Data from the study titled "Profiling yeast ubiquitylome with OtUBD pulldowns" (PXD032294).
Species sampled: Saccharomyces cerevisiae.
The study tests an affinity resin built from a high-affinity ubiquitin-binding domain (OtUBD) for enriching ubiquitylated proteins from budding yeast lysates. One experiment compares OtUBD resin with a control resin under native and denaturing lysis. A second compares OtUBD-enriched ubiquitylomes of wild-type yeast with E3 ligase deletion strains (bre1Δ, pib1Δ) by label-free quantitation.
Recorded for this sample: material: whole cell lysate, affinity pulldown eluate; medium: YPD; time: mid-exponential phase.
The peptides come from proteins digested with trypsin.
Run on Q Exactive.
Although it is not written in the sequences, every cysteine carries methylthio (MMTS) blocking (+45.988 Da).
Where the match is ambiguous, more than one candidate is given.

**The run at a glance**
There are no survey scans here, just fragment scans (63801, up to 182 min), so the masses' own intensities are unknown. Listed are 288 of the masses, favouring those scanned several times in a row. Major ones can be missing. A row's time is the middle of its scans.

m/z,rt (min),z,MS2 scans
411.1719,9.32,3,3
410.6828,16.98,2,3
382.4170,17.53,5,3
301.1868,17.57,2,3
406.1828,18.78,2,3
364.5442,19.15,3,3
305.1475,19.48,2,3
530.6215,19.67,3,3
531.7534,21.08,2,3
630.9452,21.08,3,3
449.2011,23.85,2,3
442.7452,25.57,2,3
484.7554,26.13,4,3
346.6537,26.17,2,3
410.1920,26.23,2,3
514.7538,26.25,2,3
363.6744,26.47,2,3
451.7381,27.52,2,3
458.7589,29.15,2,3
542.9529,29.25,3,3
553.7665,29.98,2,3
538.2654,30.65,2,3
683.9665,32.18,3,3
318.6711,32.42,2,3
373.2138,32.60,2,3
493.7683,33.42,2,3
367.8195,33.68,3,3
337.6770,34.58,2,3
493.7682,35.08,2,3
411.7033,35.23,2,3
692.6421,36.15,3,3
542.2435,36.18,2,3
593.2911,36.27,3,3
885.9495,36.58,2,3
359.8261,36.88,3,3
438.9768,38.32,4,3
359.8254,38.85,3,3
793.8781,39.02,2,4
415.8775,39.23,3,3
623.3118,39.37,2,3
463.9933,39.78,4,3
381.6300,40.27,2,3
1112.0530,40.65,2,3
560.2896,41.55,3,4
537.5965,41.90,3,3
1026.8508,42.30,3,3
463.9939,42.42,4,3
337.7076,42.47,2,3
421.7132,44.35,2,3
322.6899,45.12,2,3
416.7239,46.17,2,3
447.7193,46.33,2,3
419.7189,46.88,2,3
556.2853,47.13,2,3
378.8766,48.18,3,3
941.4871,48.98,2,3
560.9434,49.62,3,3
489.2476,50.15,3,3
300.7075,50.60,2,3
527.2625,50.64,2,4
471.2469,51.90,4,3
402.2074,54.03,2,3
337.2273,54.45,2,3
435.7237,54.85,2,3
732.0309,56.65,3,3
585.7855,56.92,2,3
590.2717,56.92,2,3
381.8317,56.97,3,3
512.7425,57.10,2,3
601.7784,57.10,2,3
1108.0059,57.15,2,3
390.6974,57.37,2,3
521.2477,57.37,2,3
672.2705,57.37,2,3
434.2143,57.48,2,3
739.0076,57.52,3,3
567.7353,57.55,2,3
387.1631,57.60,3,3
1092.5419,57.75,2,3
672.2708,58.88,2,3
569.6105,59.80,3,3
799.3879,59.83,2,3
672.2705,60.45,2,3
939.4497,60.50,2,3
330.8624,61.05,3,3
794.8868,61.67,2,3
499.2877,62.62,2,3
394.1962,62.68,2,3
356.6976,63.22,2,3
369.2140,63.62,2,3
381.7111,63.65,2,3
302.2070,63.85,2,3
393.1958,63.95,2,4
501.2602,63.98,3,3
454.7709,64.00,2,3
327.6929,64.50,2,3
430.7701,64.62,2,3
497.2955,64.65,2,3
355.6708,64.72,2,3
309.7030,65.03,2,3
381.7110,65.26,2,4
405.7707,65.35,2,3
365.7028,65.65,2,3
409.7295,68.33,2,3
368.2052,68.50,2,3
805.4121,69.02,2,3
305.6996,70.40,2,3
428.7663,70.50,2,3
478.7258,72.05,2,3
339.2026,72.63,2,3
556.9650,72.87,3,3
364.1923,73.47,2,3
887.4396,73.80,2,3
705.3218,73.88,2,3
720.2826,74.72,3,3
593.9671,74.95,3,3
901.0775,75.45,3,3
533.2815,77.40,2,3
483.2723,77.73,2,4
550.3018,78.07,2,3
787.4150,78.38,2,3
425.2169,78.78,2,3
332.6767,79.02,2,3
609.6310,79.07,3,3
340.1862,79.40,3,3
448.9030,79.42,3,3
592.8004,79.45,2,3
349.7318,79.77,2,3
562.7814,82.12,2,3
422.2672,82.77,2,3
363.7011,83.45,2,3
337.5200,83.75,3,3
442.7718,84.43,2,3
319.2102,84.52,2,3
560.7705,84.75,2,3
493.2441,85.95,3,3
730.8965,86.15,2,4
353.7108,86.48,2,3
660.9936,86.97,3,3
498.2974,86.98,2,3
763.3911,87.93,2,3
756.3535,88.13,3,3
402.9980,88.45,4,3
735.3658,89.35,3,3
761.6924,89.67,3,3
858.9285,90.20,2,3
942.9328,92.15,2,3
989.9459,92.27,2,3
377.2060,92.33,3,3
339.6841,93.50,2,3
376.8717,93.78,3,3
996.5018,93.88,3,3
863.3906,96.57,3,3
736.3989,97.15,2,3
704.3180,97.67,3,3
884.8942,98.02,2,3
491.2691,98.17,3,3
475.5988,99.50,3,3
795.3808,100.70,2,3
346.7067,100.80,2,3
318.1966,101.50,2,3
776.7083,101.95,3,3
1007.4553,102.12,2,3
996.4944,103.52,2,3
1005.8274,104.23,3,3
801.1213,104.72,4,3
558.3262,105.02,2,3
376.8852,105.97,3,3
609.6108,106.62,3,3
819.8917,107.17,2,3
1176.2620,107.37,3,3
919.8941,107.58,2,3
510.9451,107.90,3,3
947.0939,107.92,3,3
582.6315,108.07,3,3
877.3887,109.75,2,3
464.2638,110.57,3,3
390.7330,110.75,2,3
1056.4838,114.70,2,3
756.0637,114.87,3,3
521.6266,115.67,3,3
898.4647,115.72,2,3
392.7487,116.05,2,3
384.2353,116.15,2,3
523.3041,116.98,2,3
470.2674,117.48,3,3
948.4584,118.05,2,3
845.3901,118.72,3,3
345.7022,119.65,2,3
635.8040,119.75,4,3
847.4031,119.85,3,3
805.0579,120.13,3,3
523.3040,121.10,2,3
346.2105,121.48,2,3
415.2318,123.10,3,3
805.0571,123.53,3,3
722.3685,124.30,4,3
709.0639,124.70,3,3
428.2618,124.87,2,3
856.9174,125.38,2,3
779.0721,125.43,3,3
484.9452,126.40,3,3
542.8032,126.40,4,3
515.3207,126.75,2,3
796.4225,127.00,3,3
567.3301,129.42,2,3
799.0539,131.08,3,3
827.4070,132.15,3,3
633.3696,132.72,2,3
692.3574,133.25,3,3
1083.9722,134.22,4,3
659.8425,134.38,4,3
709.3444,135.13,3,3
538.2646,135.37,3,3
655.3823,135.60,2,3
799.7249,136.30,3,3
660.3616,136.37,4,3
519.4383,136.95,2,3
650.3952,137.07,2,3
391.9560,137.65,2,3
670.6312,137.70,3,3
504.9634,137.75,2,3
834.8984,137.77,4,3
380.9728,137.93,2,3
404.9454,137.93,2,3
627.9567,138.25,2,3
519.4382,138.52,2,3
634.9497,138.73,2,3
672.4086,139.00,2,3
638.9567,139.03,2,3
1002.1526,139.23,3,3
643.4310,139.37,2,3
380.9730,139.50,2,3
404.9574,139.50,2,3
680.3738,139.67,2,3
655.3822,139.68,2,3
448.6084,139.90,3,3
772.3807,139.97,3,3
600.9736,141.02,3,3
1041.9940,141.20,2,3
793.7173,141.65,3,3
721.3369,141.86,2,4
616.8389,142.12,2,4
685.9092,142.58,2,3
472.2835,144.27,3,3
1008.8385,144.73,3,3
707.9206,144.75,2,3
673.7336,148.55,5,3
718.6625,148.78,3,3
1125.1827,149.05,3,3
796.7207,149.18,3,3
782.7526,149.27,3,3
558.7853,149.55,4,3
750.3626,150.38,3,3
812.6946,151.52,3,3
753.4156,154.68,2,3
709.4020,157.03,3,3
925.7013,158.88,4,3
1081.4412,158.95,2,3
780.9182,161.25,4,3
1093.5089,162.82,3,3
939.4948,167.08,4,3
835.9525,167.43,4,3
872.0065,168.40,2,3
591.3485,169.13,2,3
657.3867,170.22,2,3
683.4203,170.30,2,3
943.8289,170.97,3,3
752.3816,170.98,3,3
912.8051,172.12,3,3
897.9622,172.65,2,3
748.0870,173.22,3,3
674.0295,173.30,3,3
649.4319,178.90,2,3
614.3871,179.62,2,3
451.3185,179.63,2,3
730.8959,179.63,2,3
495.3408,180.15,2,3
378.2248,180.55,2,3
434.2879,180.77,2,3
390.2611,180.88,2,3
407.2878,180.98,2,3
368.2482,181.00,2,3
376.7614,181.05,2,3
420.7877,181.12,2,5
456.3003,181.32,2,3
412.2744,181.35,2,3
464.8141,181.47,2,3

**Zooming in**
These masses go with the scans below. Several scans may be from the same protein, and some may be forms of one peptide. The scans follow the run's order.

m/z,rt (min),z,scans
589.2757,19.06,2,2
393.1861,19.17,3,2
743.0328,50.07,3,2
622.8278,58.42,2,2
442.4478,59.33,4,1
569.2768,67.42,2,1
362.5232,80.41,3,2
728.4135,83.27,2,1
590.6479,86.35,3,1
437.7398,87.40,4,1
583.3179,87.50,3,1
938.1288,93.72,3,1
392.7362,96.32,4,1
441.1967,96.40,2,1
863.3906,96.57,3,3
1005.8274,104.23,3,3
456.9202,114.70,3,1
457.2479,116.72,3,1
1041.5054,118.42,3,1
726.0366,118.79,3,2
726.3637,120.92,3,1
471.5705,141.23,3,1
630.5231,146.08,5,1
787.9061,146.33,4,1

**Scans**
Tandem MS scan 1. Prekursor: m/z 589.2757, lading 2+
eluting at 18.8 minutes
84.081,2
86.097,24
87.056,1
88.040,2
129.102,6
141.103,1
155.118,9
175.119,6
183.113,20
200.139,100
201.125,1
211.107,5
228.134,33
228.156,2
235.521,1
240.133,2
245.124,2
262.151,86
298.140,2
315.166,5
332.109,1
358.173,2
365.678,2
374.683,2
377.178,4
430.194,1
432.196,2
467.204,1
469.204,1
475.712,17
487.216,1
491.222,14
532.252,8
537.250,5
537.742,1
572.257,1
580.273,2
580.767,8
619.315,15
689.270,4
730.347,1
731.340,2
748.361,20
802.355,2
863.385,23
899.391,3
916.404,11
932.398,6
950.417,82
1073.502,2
Peptide: NLSDEKNDSR, probability 99%
Ion assignments: 200.14 (a2) | 262.15 (y2) | 950.42 (y8) | 228.13 (b2) | 86.10 (Imm-L/I) | 863.39 (y7) | 183.11 (int(LS-18)) | 748.36 (y6) | 475.71 (y8^2) | 619.32 (y5) | 491.22 (y4) | 916.40 (b8) | 580.77 (precursor-17^2) | 532.25 (y9^2) | 932.40 (y8-18) | 175.12 (y1) | 211.11 (b2-17) | 315.17 (b3) | 377.18 (y3) | 365.68 (y6-18^2) | 298.14 (b3-17) | 374.68 (y6^2) | 580.27 (precursor-18^2) | 88.04 (Imm-D) | 245.12 (y2-17) | 358.17 (int(KND)) | 84.08 (Imm-K-17) | 432.20 (y7^2) | 487.22 (int(DEKN)) | 201.13 (int(LS)) | 87.06 (a1) | 730.35 (y6-18) | 332.11 (int(SDE)) | 430.19 (b4) | 467.20 (y8-17^2)

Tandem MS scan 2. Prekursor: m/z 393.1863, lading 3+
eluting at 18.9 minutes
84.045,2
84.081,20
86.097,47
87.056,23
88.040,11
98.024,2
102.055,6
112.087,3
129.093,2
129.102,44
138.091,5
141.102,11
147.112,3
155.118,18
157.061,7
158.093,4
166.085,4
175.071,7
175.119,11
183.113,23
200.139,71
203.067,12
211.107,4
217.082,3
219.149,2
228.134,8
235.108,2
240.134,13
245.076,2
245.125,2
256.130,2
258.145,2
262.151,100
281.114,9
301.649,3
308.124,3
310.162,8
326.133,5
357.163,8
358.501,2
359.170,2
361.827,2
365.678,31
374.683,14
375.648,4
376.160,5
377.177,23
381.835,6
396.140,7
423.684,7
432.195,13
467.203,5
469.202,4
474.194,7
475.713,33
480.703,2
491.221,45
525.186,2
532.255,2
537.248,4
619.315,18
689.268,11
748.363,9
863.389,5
The same neutral mass as scan 1, in a different charge state and at about the same time. Shared peaks include scan 1's y4, y5, y6, y6^2, y7, y7^2, y8^2 and y9^2.
Peptide: NLSDEKNDSR, probability 99%
Ion assignments: 262.15 (y2) | 200.14 (a2) | 86.10 (Imm-L/I) | 491.22 (y4) | 475.71 (y8^2) | 365.68 (y6-18^2) | 377.18 (y3) | 87.06 (a1) | 84.08 (Imm-K-17) | 619.32 (y5) | 374.68 (y6^2) | 432.20 (y7^2) | 240.13 (int(EK-18)) | 203.07 (int(SD)) | 175.12 (y1) | 88.04 (Imm-D) | 748.36 (y6) | 310.16 (y5^2) | 228.13 (b2) | 175.07 (int(SD-28)) | 423.68 (y7-17^2) | 474.19 (y4-17) | 102.06 (Imm-E) | 467.20 (y8-17^2) | 863.39 (y7) | 211.11 (b2-17) | 158.09 (y1-17) | 112.09 (Imm-R-17) | 217.08 (int(DE-28)) | 301.65 (y5-17^2) | 532.26 (y9^2) | 245.08 (int(DE)) | 84.05 (Imm-E-18) | 359.17 (y3-18) | 258.15 (int(EK)) | 245.13 (y2-17)

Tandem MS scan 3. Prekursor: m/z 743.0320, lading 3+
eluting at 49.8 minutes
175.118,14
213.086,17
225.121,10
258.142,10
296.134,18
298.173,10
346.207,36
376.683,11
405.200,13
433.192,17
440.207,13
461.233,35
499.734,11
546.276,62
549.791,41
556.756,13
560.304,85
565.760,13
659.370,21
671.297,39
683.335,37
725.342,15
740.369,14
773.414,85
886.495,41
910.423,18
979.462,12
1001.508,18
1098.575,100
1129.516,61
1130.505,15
Peptide: SAHHIHSASSNPDINVVDAQK, probability 99%
Ion assignments: 1098.58 (y10) | 773.41 (y7) | 560.30 (y5) | 546.28 (b5) | 1129.52 (b11) | 549.79 (y10^2) | 886.50 (y8) | 671.30 (b13^2) | 683.34 (b6) | 346.21 (y3) | 461.23 (y4) | 659.37 (y6) | 910.42 (b9-18) | 296.13 (b3) | 213.09 (int(PD)) | 433.19 (b4) | 405.20 (a4) | 376.68 (b7-18^2) | 258.14 (y2-17)

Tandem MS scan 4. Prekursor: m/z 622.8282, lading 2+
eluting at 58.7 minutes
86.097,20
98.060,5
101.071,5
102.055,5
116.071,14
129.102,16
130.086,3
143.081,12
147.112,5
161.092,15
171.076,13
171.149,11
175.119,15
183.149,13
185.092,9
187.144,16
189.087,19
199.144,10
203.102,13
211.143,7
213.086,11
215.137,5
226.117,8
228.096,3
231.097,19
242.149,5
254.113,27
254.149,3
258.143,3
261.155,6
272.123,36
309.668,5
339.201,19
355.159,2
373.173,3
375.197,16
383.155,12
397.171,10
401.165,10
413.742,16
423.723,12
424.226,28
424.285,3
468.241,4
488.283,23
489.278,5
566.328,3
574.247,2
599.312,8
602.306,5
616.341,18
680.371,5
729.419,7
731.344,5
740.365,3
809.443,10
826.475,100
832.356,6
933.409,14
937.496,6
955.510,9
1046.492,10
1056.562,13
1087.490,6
Peptide: STTEPIQLNNK, probability 99%
Ion assignments: 826.48 (y7) | 272.12 (b3-18) | 488.28 (y4) | 86.10 (Imm-L/I) | 189.09 (b2) | 231.10 (int(TE)) | 339.20 (int(PIQ)) | 616.34 (y5) | 129.10 (y1-18) | 375.20 (y3) | 413.74 (y7^2) | 161.09 (a2) | 171.08 (b2-18) | 203.10 (int(TT)) | 183.15 (int(PI-28)) | 1056.56 (y9) | 213.09 (int(TE-18)) | 401.17 (b4-18) | 809.44 (y7-17) | 185.09 (int(TT-18)) | 955.51 (y8) | 599.31 (y5-17) | 729.42 (y6) | 211.14 (int(PI)) | 261.16 (y2) | 937.50 (y8-18) | 680.37 (int(PIQLNN)) | 101.07 (Imm-Q) | 147.11 (y1) | 242.15 (int(IQ)) | 102.06 (Imm-E) | 468.24 (int(EPIQ)) | 130.09 (y1-17) | 566.33 (int(PIQLN))

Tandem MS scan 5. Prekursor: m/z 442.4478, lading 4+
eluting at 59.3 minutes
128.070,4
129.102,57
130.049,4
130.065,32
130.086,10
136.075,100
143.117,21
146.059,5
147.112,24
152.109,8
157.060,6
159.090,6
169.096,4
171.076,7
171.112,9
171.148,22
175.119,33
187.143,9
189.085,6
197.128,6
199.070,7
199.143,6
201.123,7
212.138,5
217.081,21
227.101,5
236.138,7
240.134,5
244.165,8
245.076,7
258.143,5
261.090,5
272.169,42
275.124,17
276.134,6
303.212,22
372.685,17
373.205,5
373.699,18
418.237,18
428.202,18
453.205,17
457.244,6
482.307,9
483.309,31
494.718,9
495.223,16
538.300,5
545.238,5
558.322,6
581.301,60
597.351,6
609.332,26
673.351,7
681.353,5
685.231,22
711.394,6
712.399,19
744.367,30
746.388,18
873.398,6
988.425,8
Peptide: M[Oxidation]KTWDTDEYYDRK, probability 99%
Ion assignments: 136.08 (Imm-Y) | 581.30 (y4) | 129.10 (y1-18) | 744.37 (y5) | 147.11 (y1) | 303.21 (y2) | 418.24 (y3) | 428.20 (y6-18^2) | 372.69 (y5^2) | 130.09 (y1-17) | 494.72 (y7^2) | 988.43 (y7) | 152.11 (y2^2) | 159.09 (Imm-W) | 873.40 (y6) | 276.13 (b2) | 545.24 (y8^2) | 212.14 (b2-64)

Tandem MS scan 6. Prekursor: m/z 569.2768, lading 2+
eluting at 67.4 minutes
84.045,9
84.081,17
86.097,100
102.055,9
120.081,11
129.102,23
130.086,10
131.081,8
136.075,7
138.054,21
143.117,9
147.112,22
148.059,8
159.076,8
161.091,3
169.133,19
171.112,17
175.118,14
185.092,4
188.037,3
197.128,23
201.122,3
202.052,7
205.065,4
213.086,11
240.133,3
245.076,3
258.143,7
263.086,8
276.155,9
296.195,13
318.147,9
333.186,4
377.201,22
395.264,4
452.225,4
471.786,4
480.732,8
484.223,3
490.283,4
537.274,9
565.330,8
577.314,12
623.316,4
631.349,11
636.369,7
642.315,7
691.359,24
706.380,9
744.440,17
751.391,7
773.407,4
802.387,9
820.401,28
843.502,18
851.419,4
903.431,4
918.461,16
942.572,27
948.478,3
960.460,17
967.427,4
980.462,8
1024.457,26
Peptide: LGM[Oxidation]ENSLTEK, probability 99%
Ion assignments: 86.10 (Imm-L/I) | 820.40 (y7) | 1024.46 (y9) | 691.36 (y6) | 129.10 (y1-18) | 377.20 (y3) | 147.11 (y1) | 171.11 (b2) | 960.46 (y9-64) | 84.08 (Imm-K-17) | 577.31 (y5) | 130.09 (y1-17) | 276.16 (y2) | 318.15 (b3) | 143.12 (a2) | 102.06 (Imm-E) | 84.05 (Imm-E-18) | 537.27 (precursor-64^2) | 802.39 (y7-18) | 258.14 (y2-18) | 452.23 (y8-64^2) | 967.43 (y8) | 490.28 (y4) | 205.07 (int(GM[Oxidation])) | 484.22 (y8^2) | 201.12 (int(SL))

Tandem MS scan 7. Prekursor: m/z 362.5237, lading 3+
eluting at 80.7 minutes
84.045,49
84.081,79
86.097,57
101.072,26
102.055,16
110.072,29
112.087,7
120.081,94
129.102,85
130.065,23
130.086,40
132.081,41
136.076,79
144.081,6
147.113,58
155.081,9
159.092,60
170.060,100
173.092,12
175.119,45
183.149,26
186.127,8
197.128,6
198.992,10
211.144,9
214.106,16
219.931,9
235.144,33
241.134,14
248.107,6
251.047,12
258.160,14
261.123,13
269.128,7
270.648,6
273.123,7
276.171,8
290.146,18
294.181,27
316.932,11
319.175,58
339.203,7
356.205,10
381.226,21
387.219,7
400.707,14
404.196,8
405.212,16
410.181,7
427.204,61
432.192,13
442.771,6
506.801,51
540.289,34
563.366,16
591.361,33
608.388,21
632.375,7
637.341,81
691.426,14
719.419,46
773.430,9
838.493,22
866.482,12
Peptide: WVYPLHDR, probability 99%
Ion assignments: 637.34 (y5) | 136.08 (Imm-Y) | 427.20 (y3) | 159.09 (Imm-W) | 319.18 (y5^2) | 86.10 (Imm-L/I) | 175.12 (y1) | 540.29 (y4) | 110.07 (Imm-H) | 290.15 (y2) | 214.11 (y3^2) | 400.71 (y6^2) | 258.16 (a2) | 273.12 (y2-17) | 410.18 (y3-17) | 112.09 (Imm-R-17) | 270.65 (y4^2)

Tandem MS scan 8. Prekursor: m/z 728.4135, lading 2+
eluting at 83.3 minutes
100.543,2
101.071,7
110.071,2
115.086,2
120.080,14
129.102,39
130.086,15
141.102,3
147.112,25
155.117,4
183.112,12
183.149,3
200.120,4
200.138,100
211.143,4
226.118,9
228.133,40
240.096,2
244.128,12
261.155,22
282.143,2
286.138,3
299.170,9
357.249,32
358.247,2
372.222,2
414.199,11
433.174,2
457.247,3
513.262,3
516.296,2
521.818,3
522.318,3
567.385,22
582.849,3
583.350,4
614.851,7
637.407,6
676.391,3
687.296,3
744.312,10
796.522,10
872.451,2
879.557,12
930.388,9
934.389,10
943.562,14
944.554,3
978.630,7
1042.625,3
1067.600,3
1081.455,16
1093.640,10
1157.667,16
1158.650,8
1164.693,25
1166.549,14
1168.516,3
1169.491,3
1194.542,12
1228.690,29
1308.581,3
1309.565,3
Peptide: NIADVM[Oxidation]TKPLPIK, probability 99%
Ion assignments: 200.14 (a2) | 228.13 (b2) | 129.10 (y1-18) | 357.25 (y3) | 1228.69 (y11) | 147.11 (y1) | 1164.69 (y11-64) | 567.39 (y5) | 1157.67 (y10) | 130.09 (y1-17) | 943.56 (y8) | 879.56 (y8-64) | 414.20 (b4) | 796.52 (y7) | 744.31 (b7-17) | 299.17 (b3) | 614.85 (y11^2) | 978.63 (y9-64) | 583.35 (y11-64^2+i) | 211.14 (int(PL)) | 582.85 (y11-64^2) | 286.14 (int(ADV)) | 513.26 (b5) | 1042.63 (y9) | 522.32 (y9^2+i) | 521.82 (y9^2) | 183.15 (int(PL-28)) | 433.17 (int(ADVM[Oxidation])) | 282.14 (b3-17)

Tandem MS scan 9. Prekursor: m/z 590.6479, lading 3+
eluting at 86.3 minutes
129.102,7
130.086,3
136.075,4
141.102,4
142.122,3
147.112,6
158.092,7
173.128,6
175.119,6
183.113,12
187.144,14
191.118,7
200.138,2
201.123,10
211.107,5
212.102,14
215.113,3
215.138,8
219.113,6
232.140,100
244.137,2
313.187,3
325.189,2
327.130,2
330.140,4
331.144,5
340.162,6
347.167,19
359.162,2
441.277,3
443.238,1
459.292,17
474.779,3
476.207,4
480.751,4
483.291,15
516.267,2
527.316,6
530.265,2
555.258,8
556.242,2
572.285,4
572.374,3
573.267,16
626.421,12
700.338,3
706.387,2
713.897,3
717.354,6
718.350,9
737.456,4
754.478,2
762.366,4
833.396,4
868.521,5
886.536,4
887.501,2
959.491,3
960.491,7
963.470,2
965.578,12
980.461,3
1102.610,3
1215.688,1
Peptide: EVDPNISESNILPSKK, probability 90%
Ion assignments: 459.29 (y4) | 201.12 (a2) | 129.10 (y1-18) | 147.11 (y1) | 868.52 (y8-18) | 211.11 (b2-18) | 886.54 (y8) | 1102.61 (y10) | 130.09 (y1-17) | 713.90 (y13^2) | 572.37 (y5) | 441.28 (y4-18) | 1215.69 (y11)

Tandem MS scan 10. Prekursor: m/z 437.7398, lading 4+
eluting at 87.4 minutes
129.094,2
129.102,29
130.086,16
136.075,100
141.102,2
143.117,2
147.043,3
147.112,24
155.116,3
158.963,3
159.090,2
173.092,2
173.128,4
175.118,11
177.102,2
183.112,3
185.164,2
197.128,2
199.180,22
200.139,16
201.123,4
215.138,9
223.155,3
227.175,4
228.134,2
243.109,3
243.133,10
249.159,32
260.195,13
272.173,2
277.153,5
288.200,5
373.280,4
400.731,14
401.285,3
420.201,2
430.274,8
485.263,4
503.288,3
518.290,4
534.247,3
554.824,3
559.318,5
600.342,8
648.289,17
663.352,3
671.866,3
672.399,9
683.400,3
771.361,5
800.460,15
Peptide: YIEAYHKEVNQLLK, probability 90%
Ion assignments: 136.08 (Imm-Y) | 249.16 (a2) | 129.10 (y1-18) | 147.11 (y1) | 199.18 (int(LL-28)) | 130.09 (y1-17) | 260.20 (y2) | 243.13 (int(IE)) | 215.14 (int(IE-28)) | 277.15 (b2) | 227.18 (int(LL)) | 373.28 (y3) | 554.82 (y9^2) | 243.11 (int(NQ))

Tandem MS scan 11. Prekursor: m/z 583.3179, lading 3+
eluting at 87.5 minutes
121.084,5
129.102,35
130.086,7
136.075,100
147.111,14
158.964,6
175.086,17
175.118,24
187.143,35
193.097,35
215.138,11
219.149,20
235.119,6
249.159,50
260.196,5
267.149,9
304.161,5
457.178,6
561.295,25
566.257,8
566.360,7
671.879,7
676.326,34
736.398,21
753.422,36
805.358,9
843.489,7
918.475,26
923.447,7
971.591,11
Peptide: YIEAYHKEVNQLLK, probability 99%
Ion assignments: 136.08 (Imm-Y) | 249.16 (a2) | 129.10 (y1-18) | 187.14 (y3^2) | 736.40 (y12^2) | 147.11 (y1) | 971.59 (y8) | 130.09 (y1-17) | 843.49 (y7) | 671.88 (y11^2) | 260.20 (y2)

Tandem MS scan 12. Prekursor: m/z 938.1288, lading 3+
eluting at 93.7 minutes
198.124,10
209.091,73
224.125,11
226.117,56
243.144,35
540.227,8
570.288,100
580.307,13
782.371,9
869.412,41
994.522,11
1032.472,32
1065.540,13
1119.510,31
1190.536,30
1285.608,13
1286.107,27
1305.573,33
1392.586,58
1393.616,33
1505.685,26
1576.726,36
Peptide: NKPTEPDNKLVAISDASYGNQPYYK, probability 90%
Ion assignments: 570.29 (b5) | 1392.59 (y12) | 226.12 (b2-17) | 869.41 (y7) | 1576.73 (y14) | 243.14 (b2) | 1305.57 (y11) | 1032.47 (y8) | 1119.51 (y9) | 1190.54 (y10) | 1286.11 (y23^2+i) | 1505.69 (y13) | 1285.61 (y23^2) | 782.37 (b7) | 540.23 (int(PTEPD))

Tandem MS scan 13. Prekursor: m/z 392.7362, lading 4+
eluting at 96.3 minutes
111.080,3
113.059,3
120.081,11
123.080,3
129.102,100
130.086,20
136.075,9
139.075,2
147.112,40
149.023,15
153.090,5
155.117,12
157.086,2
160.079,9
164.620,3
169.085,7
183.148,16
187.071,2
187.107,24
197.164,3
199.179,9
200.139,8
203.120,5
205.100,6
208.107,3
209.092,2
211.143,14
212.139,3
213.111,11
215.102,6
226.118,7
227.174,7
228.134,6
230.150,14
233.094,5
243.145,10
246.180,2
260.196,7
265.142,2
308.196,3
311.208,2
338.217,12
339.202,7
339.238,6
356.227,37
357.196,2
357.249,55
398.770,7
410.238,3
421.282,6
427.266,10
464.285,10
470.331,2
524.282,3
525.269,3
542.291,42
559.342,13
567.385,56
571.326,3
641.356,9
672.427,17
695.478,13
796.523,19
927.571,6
Compared with scan 8, the neutral mass is about 112.10 Da heavier. Recurring here: that scan's y1, y3, y5 and y7.
Peptide: KNIADVMTKPLPIK, probability 99%
Ion assignments: 129.10 (y1-18) | 567.39 (y5) | 357.25 (y3) | 542.29 (b5) | 147.11 (y1) | 356.23 (b3) | 187.11 (int(DV-28)) | 130.09 (y1-17) | 796.52 (y7) | 183.15 (int(PL-28)) | 230.15 (int(TK)) | 211.14 (int(PL)) | 695.48 (y6) | 338.22 (b3-18) | 243.15 (b2) | 464.29 (y8^2) | 427.27 (b4) | 641.36 (b6) | 200.14 (int(NI-28)) | 260.20 (y2) | 226.12 (b2-17) | 339.20 (b3-17) | 398.77 (y7^2) | 927.57 (y8) | 215.10 (int(DV)) | 205.10 (int(MT-28)) | 421.28 (int(PLPI)) | 228.13 (int(NI)) | 339.24 (y3-18) | 233.09 (int(MT)) | 212.14 (int(TK-18)) | 525.27 (b5-17) | 308.20 (int(PLP)) | 524.28 (b5-18) | 410.24 (b4-17) | 571.33 (y10^2) | 470.33 (y4) | 187.07 (int(AD))

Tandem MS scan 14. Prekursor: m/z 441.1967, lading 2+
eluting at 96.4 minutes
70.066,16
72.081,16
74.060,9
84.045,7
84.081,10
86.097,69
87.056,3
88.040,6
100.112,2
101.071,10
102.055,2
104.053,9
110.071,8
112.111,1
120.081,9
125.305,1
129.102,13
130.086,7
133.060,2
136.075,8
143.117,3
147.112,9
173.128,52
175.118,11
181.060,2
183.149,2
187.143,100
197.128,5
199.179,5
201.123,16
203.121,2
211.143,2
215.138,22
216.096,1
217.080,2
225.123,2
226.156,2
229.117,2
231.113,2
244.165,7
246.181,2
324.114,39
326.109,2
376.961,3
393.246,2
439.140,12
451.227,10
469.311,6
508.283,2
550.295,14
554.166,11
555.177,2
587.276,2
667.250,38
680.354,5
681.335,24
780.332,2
Peptide: TLLDDCR, probability 99%
Ion assignments: 187.14 (a2) | 86.10 (Imm-L/I) | 324.11 (y2) | 667.25 (y5) | 215.14 (b2) | 201.12 (int(LD-28)) | 439.14 (y3) | 554.17 (y4) | 175.12 (y1) | 74.06 (a1) | 88.04 (Imm-D) | 197.13 (b2-18) | 229.12 (int(LD)) | 780.33 (y6)

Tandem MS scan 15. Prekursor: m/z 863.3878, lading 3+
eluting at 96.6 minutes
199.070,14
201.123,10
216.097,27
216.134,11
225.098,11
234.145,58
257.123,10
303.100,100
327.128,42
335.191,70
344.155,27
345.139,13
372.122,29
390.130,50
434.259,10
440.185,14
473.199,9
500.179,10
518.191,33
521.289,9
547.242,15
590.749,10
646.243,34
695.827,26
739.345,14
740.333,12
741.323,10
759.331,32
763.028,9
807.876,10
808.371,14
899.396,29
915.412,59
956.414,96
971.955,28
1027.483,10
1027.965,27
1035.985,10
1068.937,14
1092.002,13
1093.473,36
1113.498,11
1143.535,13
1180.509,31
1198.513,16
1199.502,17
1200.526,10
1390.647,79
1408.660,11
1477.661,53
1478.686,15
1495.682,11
Peptide: [Acetyl]-MESQQLSQHSPISHGSACASVTSK, probability 99%
Ion assignments: 303.10 (b2) | 956.41 (y10) | 1390.65 (y14) | 335.19 (y3) | 915.41 (y18^2) | 234.15 (y2) | 1477.66 (y15) | 390.13 (b3) | 327.13 (int(ESQ-18)) | 1093.47 (y11) | 646.24 (b5) | 518.19 (b4) | 759.33 (b6) | 1180.51 (y12) | 899.40 (y9) | 372.12 (b3-18) | 971.96 (y19^2) | 216.10 (int(SQ)) | 344.16 (int(SQQ)) | 695.83 (y14^2) | 1198.51 (b10) | 547.24 (y11^2) | 1068.94 (b20-18^2) | 739.35 (y15^2) | 440.19 (int(SQHS)) | 808.37 (b14-17^2) | 1143.54 (y22^2) | 345.14 (int(ESQ)) | 1408.66 (b12) | 1495.68 (b13) | 216.13 (y2-18) | 225.10 (int(HS)) | 590.75 (y12^2) | 741.32 (y7) | 434.26 (y4) | 257.12 (int(QQ)) | 1027.48 (y20-17^2) | 807.88 (y16^2) | 500.18 (b4-18) | 1035.99 (y20^2) | 201.12 (int(LS)) | 473.20 (int(ESQQ)) | 521.29 (y5)

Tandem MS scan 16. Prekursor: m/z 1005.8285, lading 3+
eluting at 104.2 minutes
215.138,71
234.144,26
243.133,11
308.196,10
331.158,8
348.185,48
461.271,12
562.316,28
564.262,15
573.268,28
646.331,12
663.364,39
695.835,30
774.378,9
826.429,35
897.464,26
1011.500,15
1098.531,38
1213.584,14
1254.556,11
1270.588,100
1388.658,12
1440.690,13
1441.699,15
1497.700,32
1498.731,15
Peptide: ELPPINSHQTNSSLGGIGDSNAYTTINSK, probability 99%
Ion assignments: 1270.59 (y12) | 215.14 (a2) | 348.19 (y3) | 663.36 (y6) | 1098.53 (y10) | 826.43 (y7) | 1497.70 (y15) | 562.32 (y5) | 897.46 (y8) | 234.14 (y2) | 1011.50 (y9) | 1441.70 (y14+i) | 1440.69 (y14) | 1388.66 (b13-17) | 646.33 (y6-17) | 461.27 (y4) | 243.13 (b2) | 308.20 (int(LPP)) | 331.16 (y3-17)

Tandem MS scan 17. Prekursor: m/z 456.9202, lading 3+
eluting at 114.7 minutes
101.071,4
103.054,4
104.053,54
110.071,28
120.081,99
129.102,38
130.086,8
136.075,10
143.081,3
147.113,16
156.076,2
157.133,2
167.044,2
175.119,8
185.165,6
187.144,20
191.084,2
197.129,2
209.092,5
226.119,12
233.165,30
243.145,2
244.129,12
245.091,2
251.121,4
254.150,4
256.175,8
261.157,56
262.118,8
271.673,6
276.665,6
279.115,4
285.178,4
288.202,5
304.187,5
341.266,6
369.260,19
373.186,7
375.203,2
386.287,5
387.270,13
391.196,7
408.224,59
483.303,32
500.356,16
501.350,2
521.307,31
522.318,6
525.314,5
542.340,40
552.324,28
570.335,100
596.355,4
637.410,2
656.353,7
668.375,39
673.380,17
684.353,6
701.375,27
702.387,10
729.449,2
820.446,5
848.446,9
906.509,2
Peptide: RVINSMFIFNK, probability 99%
Ion assignments: 570.34 (b5) | 120.08 (b2-17^2) | 408.22 (y3) | 261.16 (y2) | 104.05 (Imm-M) | 542.34 (a5) | 668.38 (y5) | 129.10 (y1-18) | 483.30 (b4) | 521.31 (y4) | 552.32 (b5-18) | 701.38 (b6) | 369.26 (b3) | 673.38 (a6) | 147.11 (y1) | 244.13 (y2-17) | 848.45 (b7) | 130.09 (y1-17) | 256.18 (b2) | 262.12 (int(FN)) | 391.20 (y3-17) | 684.35 (b6-17) | 341.27 (a3) | 276.67 (b5-18^2) | 820.45 (a7) | 279.12 (int(MF)) | 251.12 (int(MF-28)) | 375.20 (int(IFN)) | 243.15 (y2-18)

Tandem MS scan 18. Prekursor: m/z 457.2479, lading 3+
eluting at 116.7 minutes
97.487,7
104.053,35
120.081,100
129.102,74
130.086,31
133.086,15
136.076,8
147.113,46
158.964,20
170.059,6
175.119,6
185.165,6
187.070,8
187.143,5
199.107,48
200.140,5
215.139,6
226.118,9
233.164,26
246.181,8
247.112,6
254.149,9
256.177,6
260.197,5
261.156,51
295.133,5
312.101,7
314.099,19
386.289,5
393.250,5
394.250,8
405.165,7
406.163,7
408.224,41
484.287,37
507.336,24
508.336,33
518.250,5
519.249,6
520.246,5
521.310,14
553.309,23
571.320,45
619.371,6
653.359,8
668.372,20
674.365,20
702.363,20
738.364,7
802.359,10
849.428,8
Compared with scan 17, this peptide measures about 0.98 Da heavier. Recurring here: that scan's b2, y1, y2, y3, y4 and y5. Moved by the same mass: that scan's b4 to 484.29, b5 to 571.32, b6 to 702.36, b7 to 849.43.
Peptide: RVIN[Deamidated]SMFIFNK, probability 98%
Ion assignments: 120.08 (b2-17^2) | 129.10 (y1-18) | 261.16 (y2) | 147.11 (y1) | 571.32 (b5) | 408.22 (y3) | 484.29 (b4) | 104.05 (Imm-M) | 130.09 (y1-17) | 553.31 (b5-18) | 668.37 (y5) | 702.36 (b6) | 674.37 (a6) | 521.31 (y4) | 849.43 (b7) | 256.18 (b2)

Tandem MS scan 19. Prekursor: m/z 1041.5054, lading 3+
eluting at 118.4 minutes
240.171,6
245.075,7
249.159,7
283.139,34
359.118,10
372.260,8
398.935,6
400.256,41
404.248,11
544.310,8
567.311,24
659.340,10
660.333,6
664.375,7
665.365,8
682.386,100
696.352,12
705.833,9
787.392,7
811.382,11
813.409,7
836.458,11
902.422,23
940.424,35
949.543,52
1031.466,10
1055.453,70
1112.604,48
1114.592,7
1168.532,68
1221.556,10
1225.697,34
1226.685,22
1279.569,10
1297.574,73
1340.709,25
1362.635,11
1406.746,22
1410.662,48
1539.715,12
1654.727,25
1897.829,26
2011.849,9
Peptide: KLSAPGQPGLYIDQDELEIDEDEYKEK, probability 99%
Ion assignments: 682.39 (b7) | 1297.57 (y10) | 1055.45 (y8) | 1168.53 (y9) | 949.54 (b10) | 1112.60 (b11) | 1410.66 (y11) | 400.26 (b4) | 940.42 (y7) | 1225.70 (b12) | 283.14 (int(PGQ)) | 1897.83 (y15) | 1654.73 (y13) | 1340.71 (b13) | 567.31 (y4) | 1539.72 (y12) | 696.35 (y5) | 811.38 (y6) | 404.25 (y3) | 836.46 (b9) | 359.12 (int(DQD)) | 1279.57 (y10-18) | 659.34 (int(PGLYID)) | 705.83 (y11^2) | 372.26 (a4) | 665.37 (b7-17) | 544.31 (int(PGLYI)) | 664.38 (b7-18) | 245.08 (int(DE)) | 249.16 (b5^2)

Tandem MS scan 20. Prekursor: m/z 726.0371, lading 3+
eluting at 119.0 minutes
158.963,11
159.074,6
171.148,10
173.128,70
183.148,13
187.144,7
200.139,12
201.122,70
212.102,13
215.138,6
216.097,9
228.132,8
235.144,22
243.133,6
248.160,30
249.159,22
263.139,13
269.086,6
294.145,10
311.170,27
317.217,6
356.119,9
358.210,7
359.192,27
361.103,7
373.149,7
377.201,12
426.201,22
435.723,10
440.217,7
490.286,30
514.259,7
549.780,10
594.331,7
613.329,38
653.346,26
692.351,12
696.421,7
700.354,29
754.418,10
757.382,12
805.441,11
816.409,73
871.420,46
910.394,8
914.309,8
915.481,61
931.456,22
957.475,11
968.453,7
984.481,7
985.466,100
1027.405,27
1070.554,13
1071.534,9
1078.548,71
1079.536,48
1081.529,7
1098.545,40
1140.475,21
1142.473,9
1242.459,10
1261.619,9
Peptide: LRDEVSGNNLYVYYIETK, probability 99%
Ion assignments: 985.47 (b9) | 816.41 (y6) | 1078.55 (y8) | 915.48 (y7) | 871.42 (b8) | 1098.55 (b10) | 613.33 (b5) | 248.16 (y2) | 490.29 (y4) | 700.35 (b6) | 359.19 (y3-18) | 653.35 (y5) | 235.14 (int(YV-28)) | 426.20 (int(YVY)) | 263.14 (int(YV)) | 1070.55 (a10) | 757.38 (b7) | 200.14 (int(NL-28)) | 377.20 (y3) | 957.48 (a9) | 549.78 (b10^2) | 1261.62 (b11) | 228.13 (int(NL)) | 440.22 (int(YYI)) | 968.45 (b9-17) | 1081.53 (b10-17) | 514.26 (b4) | 243.13 (int(IE)) | 215.14 (int(IE-28))

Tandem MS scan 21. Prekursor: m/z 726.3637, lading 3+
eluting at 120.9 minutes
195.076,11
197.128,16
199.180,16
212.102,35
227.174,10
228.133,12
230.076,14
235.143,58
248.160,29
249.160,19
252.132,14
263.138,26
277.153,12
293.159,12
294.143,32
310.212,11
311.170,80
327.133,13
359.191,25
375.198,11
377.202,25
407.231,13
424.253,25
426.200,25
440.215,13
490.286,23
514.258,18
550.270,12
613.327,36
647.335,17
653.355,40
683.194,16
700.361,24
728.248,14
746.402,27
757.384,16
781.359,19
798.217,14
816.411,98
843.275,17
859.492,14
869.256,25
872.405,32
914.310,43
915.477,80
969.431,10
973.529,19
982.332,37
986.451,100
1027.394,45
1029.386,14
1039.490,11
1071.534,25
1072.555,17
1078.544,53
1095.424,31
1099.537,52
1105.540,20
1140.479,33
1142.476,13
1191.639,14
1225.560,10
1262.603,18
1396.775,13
Compared with scan 20, the neutral mass is about 0.98 Da heavier. Shared peaks include that scan's b7, y2, y3, y4, y5, y6, y7 and y8. Shifted by that mass, divided by the ion's charge: that scan's b8 to 872.41, b9 to 986.45, b10 to 1099.54, b10^2 to 550.27, b11 to 1262.60.
Peptide: LRDEVSGN[Deamidated]NLYVYYIETK, probability 90% or LRDEVSGNN[Deamidated]LYVYYIETK, probability 5%
Same sequence; the site is what is uncertain.
Ion assignments for the first candidate: 986.45 (b9) | 816.41 (y6) | 915.48 (y7) | 235.14 (int(YV-28)) | 1078.54 (y8) | 1099.54 (b10) | 653.36 (y5) | 613.33 (b5) | 872.41 (b8) | 248.16 (y2) | 263.14 (int(YV)) | 426.20 (int(YVY)) | 1071.53 (a10) | 377.20 (y3) | 359.19 (y3-18) | 700.36 (b6) | 490.29 (y4) | 249.16 (int(LY-28)) | 514.26 (b4) | 1262.60 (b11) | 757.38 (b7) | 230.08 (int(N[Deamidated]N)) | 1191.64 (y9) | 440.22 (int(YYI)) | 327.13 (int(YY)) | 550.27 (b10^2) | 277.15 (int(LY)) | 228.13 (int(NL)) | 969.43 (b9-17)

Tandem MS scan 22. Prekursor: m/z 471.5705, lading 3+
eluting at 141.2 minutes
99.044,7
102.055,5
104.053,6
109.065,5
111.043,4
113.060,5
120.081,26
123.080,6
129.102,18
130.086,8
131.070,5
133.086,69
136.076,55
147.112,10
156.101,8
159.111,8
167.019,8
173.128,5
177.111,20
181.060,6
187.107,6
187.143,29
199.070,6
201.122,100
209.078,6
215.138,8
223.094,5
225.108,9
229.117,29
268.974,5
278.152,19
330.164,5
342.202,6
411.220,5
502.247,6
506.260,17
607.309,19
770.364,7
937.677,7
Peptide: DILSVDYTDIMK, probability 99%
Ion assignments: 201.12 (a2) | 136.08 (Imm-Y) | 229.12 (b2) | 607.31 (y5) | 278.15 (y2) | 129.10 (y1-18) | 506.26 (y4) | 147.11 (y1) | 130.09 (y1-17) | 159.11 (int(SV-28)) | 770.36 (y6) | 342.20 (b3) | 104.05 (Imm-M) | 187.11 (int(SV)) | 330.16 (int(TDI)) | 411.22 (b4-18)

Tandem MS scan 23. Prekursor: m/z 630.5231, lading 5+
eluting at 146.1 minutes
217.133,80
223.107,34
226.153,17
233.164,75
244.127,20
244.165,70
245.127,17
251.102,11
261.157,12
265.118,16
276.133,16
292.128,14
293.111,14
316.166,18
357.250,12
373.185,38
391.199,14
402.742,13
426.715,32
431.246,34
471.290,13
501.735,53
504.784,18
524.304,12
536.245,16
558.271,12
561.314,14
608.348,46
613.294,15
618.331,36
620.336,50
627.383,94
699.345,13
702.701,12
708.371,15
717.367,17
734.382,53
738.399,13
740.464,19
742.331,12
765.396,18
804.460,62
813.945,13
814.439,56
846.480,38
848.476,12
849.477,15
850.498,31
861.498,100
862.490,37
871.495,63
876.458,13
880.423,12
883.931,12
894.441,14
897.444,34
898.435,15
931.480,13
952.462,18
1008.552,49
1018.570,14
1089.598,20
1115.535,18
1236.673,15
Peptide: LKYQNSYEPFQYLHTDIFGPVHNLPK, probability 90%
Ion assignments: 861.50 (y8) | 244.17 (y2) | 804.46 (y7) | 734.38 (b6) | 1008.55 (y9) | 608.35 (y5) | 373.19 (int(PFQ)) | 897.44 (b7) | 431.25 (y8^2) | 504.78 (y9^2) | 226.15 (y2-18) | 536.25 (int(PFQY)) | 1236.67 (y11) | 708.37 (y18^3) | 561.31 (int(PVHNL)) | 402.74 (y7^2) | 931.48 (y16-17^2) | 471.29 (y4) | 357.25 (y3) | 880.42 (b7-17)

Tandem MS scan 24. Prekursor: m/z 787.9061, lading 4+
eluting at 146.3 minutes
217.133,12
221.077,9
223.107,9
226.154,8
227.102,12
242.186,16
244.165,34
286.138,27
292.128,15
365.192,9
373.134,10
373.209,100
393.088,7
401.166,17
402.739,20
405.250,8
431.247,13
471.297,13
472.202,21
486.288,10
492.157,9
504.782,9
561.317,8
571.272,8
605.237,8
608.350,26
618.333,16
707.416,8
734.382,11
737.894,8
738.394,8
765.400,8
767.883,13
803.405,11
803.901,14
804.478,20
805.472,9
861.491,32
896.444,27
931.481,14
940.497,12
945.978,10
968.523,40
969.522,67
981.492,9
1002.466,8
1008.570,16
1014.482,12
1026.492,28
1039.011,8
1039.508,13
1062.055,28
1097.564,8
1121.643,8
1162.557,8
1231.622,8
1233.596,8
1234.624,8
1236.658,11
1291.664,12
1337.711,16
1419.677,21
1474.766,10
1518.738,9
Same neutral mass as scan 23, at another charge and at about the same time. Shared peaks include scan 23's y5, y7, y7^2, y8, y8^2, y9, y9^2 and y11.
Peptide: LKYQNSYEPFQYLHTDIFGPVHNLPK, probability 99%
Ion assignments: 244.17 (y2) | 861.49 (y8) | 1026.49 (b8) | 1062.06 (y18^2) | 608.35 (y5) | 402.74 (y7^2) | 804.48 (y7) | 1008.57 (y9) | 1337.71 (y12) | 242.19 (b2) | 931.48 (y16-17^2) | 471.30 (y4) | 431.25 (y8^2) | 1014.48 (b16^2) | 1236.66 (y11) | 734.38 (b6) | 1474.77 (y13) | 365.19 (int(HNL)) | 504.78 (y9^2) | 226.15 (y2-18) | 738.39 (y13^2+i) | 1121.64 (y10) | 737.89 (y13^2) | 405.25 (b3) | 561.32 (y10^2) | 707.42 (y6)

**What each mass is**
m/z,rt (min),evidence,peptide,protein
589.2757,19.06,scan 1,NLSDEKNDSR,TY1B-ER1 (or a close relative)
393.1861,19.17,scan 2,NLSDEKNDSR,TY1B-ER1 (or a close relative)
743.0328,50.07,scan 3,SAHHIHSASSNPDINVVDAQK,TY1B-ER1 (or a close relative)
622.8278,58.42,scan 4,STTEPIQLNNK,TY1B-ER1 (or a close relative)
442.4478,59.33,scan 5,M[Oxidation]KTWDTDEYYDRK,TY1B-ER1 (or a close relative)
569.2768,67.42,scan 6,LGM[Oxidation]ENSLTEK,TY1B-ER1 (or a close relative)
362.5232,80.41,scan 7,WVYPLHDR,TY1B-ER1 (or a close relative)
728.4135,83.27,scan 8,NIADVM[Oxidation]TKPLPIK,TY1B-ER1 (or a close relative)
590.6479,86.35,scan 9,EVDPNISESNILPSKK,TY1B-ER1 (or a close relative)
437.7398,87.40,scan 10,YIEAYHKEVNQLLK,TY1B-ER1 (or a close relative)
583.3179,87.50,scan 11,YIEAYHKEVNQLLK,TY1B-ER1 (or a close relative)
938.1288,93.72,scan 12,NKPTEPDNKLVAISDASYGNQPYYK,TY1B-ER1 (or a close relative)
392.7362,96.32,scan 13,KNIADVMTKPLPIK,TY1B-ER1 (or a close relative)
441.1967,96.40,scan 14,TLLDDCR,TY1B-ER1 (or a close relative)
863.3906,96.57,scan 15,[Acetyl]-MESQQLSQHSPISHGSACASVTSK,TY1B-ER1 (or a close relative)
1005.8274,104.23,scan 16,ELPPINSHQTNSSLGGIGDSNAYTTINSK,TY1B-ER1 (or a close relative)
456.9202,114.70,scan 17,RVINSMFIFNK,TY1B-ER1 (or a close relative)
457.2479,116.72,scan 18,RVIN[Deamidated]SMFIFNK,TY1B-ER1 (or a close relative)
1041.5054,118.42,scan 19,KLSAPGQPGLYIDQDELEIDEDEYKEK,TY1B-ER1 (or a close relative)
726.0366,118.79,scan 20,LRDEVSGNNLYVYYIETK,TY1B-ER1 (or a close relative)
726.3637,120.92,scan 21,LRDEVSGN[Deamidated]NLYVYYIETK (site uncertain),TY1B-ER1 (or a close relative)
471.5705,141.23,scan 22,DILSVDYTDIMK,TY1B-ER1 (or a close relative)
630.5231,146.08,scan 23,LKYQNSYEPFQYLHTDIFGPVHNLPK,TY1B-ER1 (or a close relative)
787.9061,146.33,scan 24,LKYQNSYEPFQYLHTDIFGPVHNLPK,TY1B-ER1 (or a close relative)

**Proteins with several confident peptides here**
- Scans 1, 2, 3, 4, 5, 6, 7, 8, 9, 10, 11, 12, 13, 14, 15, 16, 17, 18, 19, 20, 21, 22, 23 and 24: 19 peptides of Transposon Ty1-ER1 Gag-Pol polyprotein (TY1B-ER1, Q03612). These scans cover residues 1-24, 239-250, 363-372, 420-430, 471-491, 656-681, 699-706, 777-783, 987-1002, 1150-1178, 1250-1276, 1282-1292, 1483-1492, 1506-1532, 1596-1620 and 1713-1744 of its 1755 residues. Each could also come from a close relative.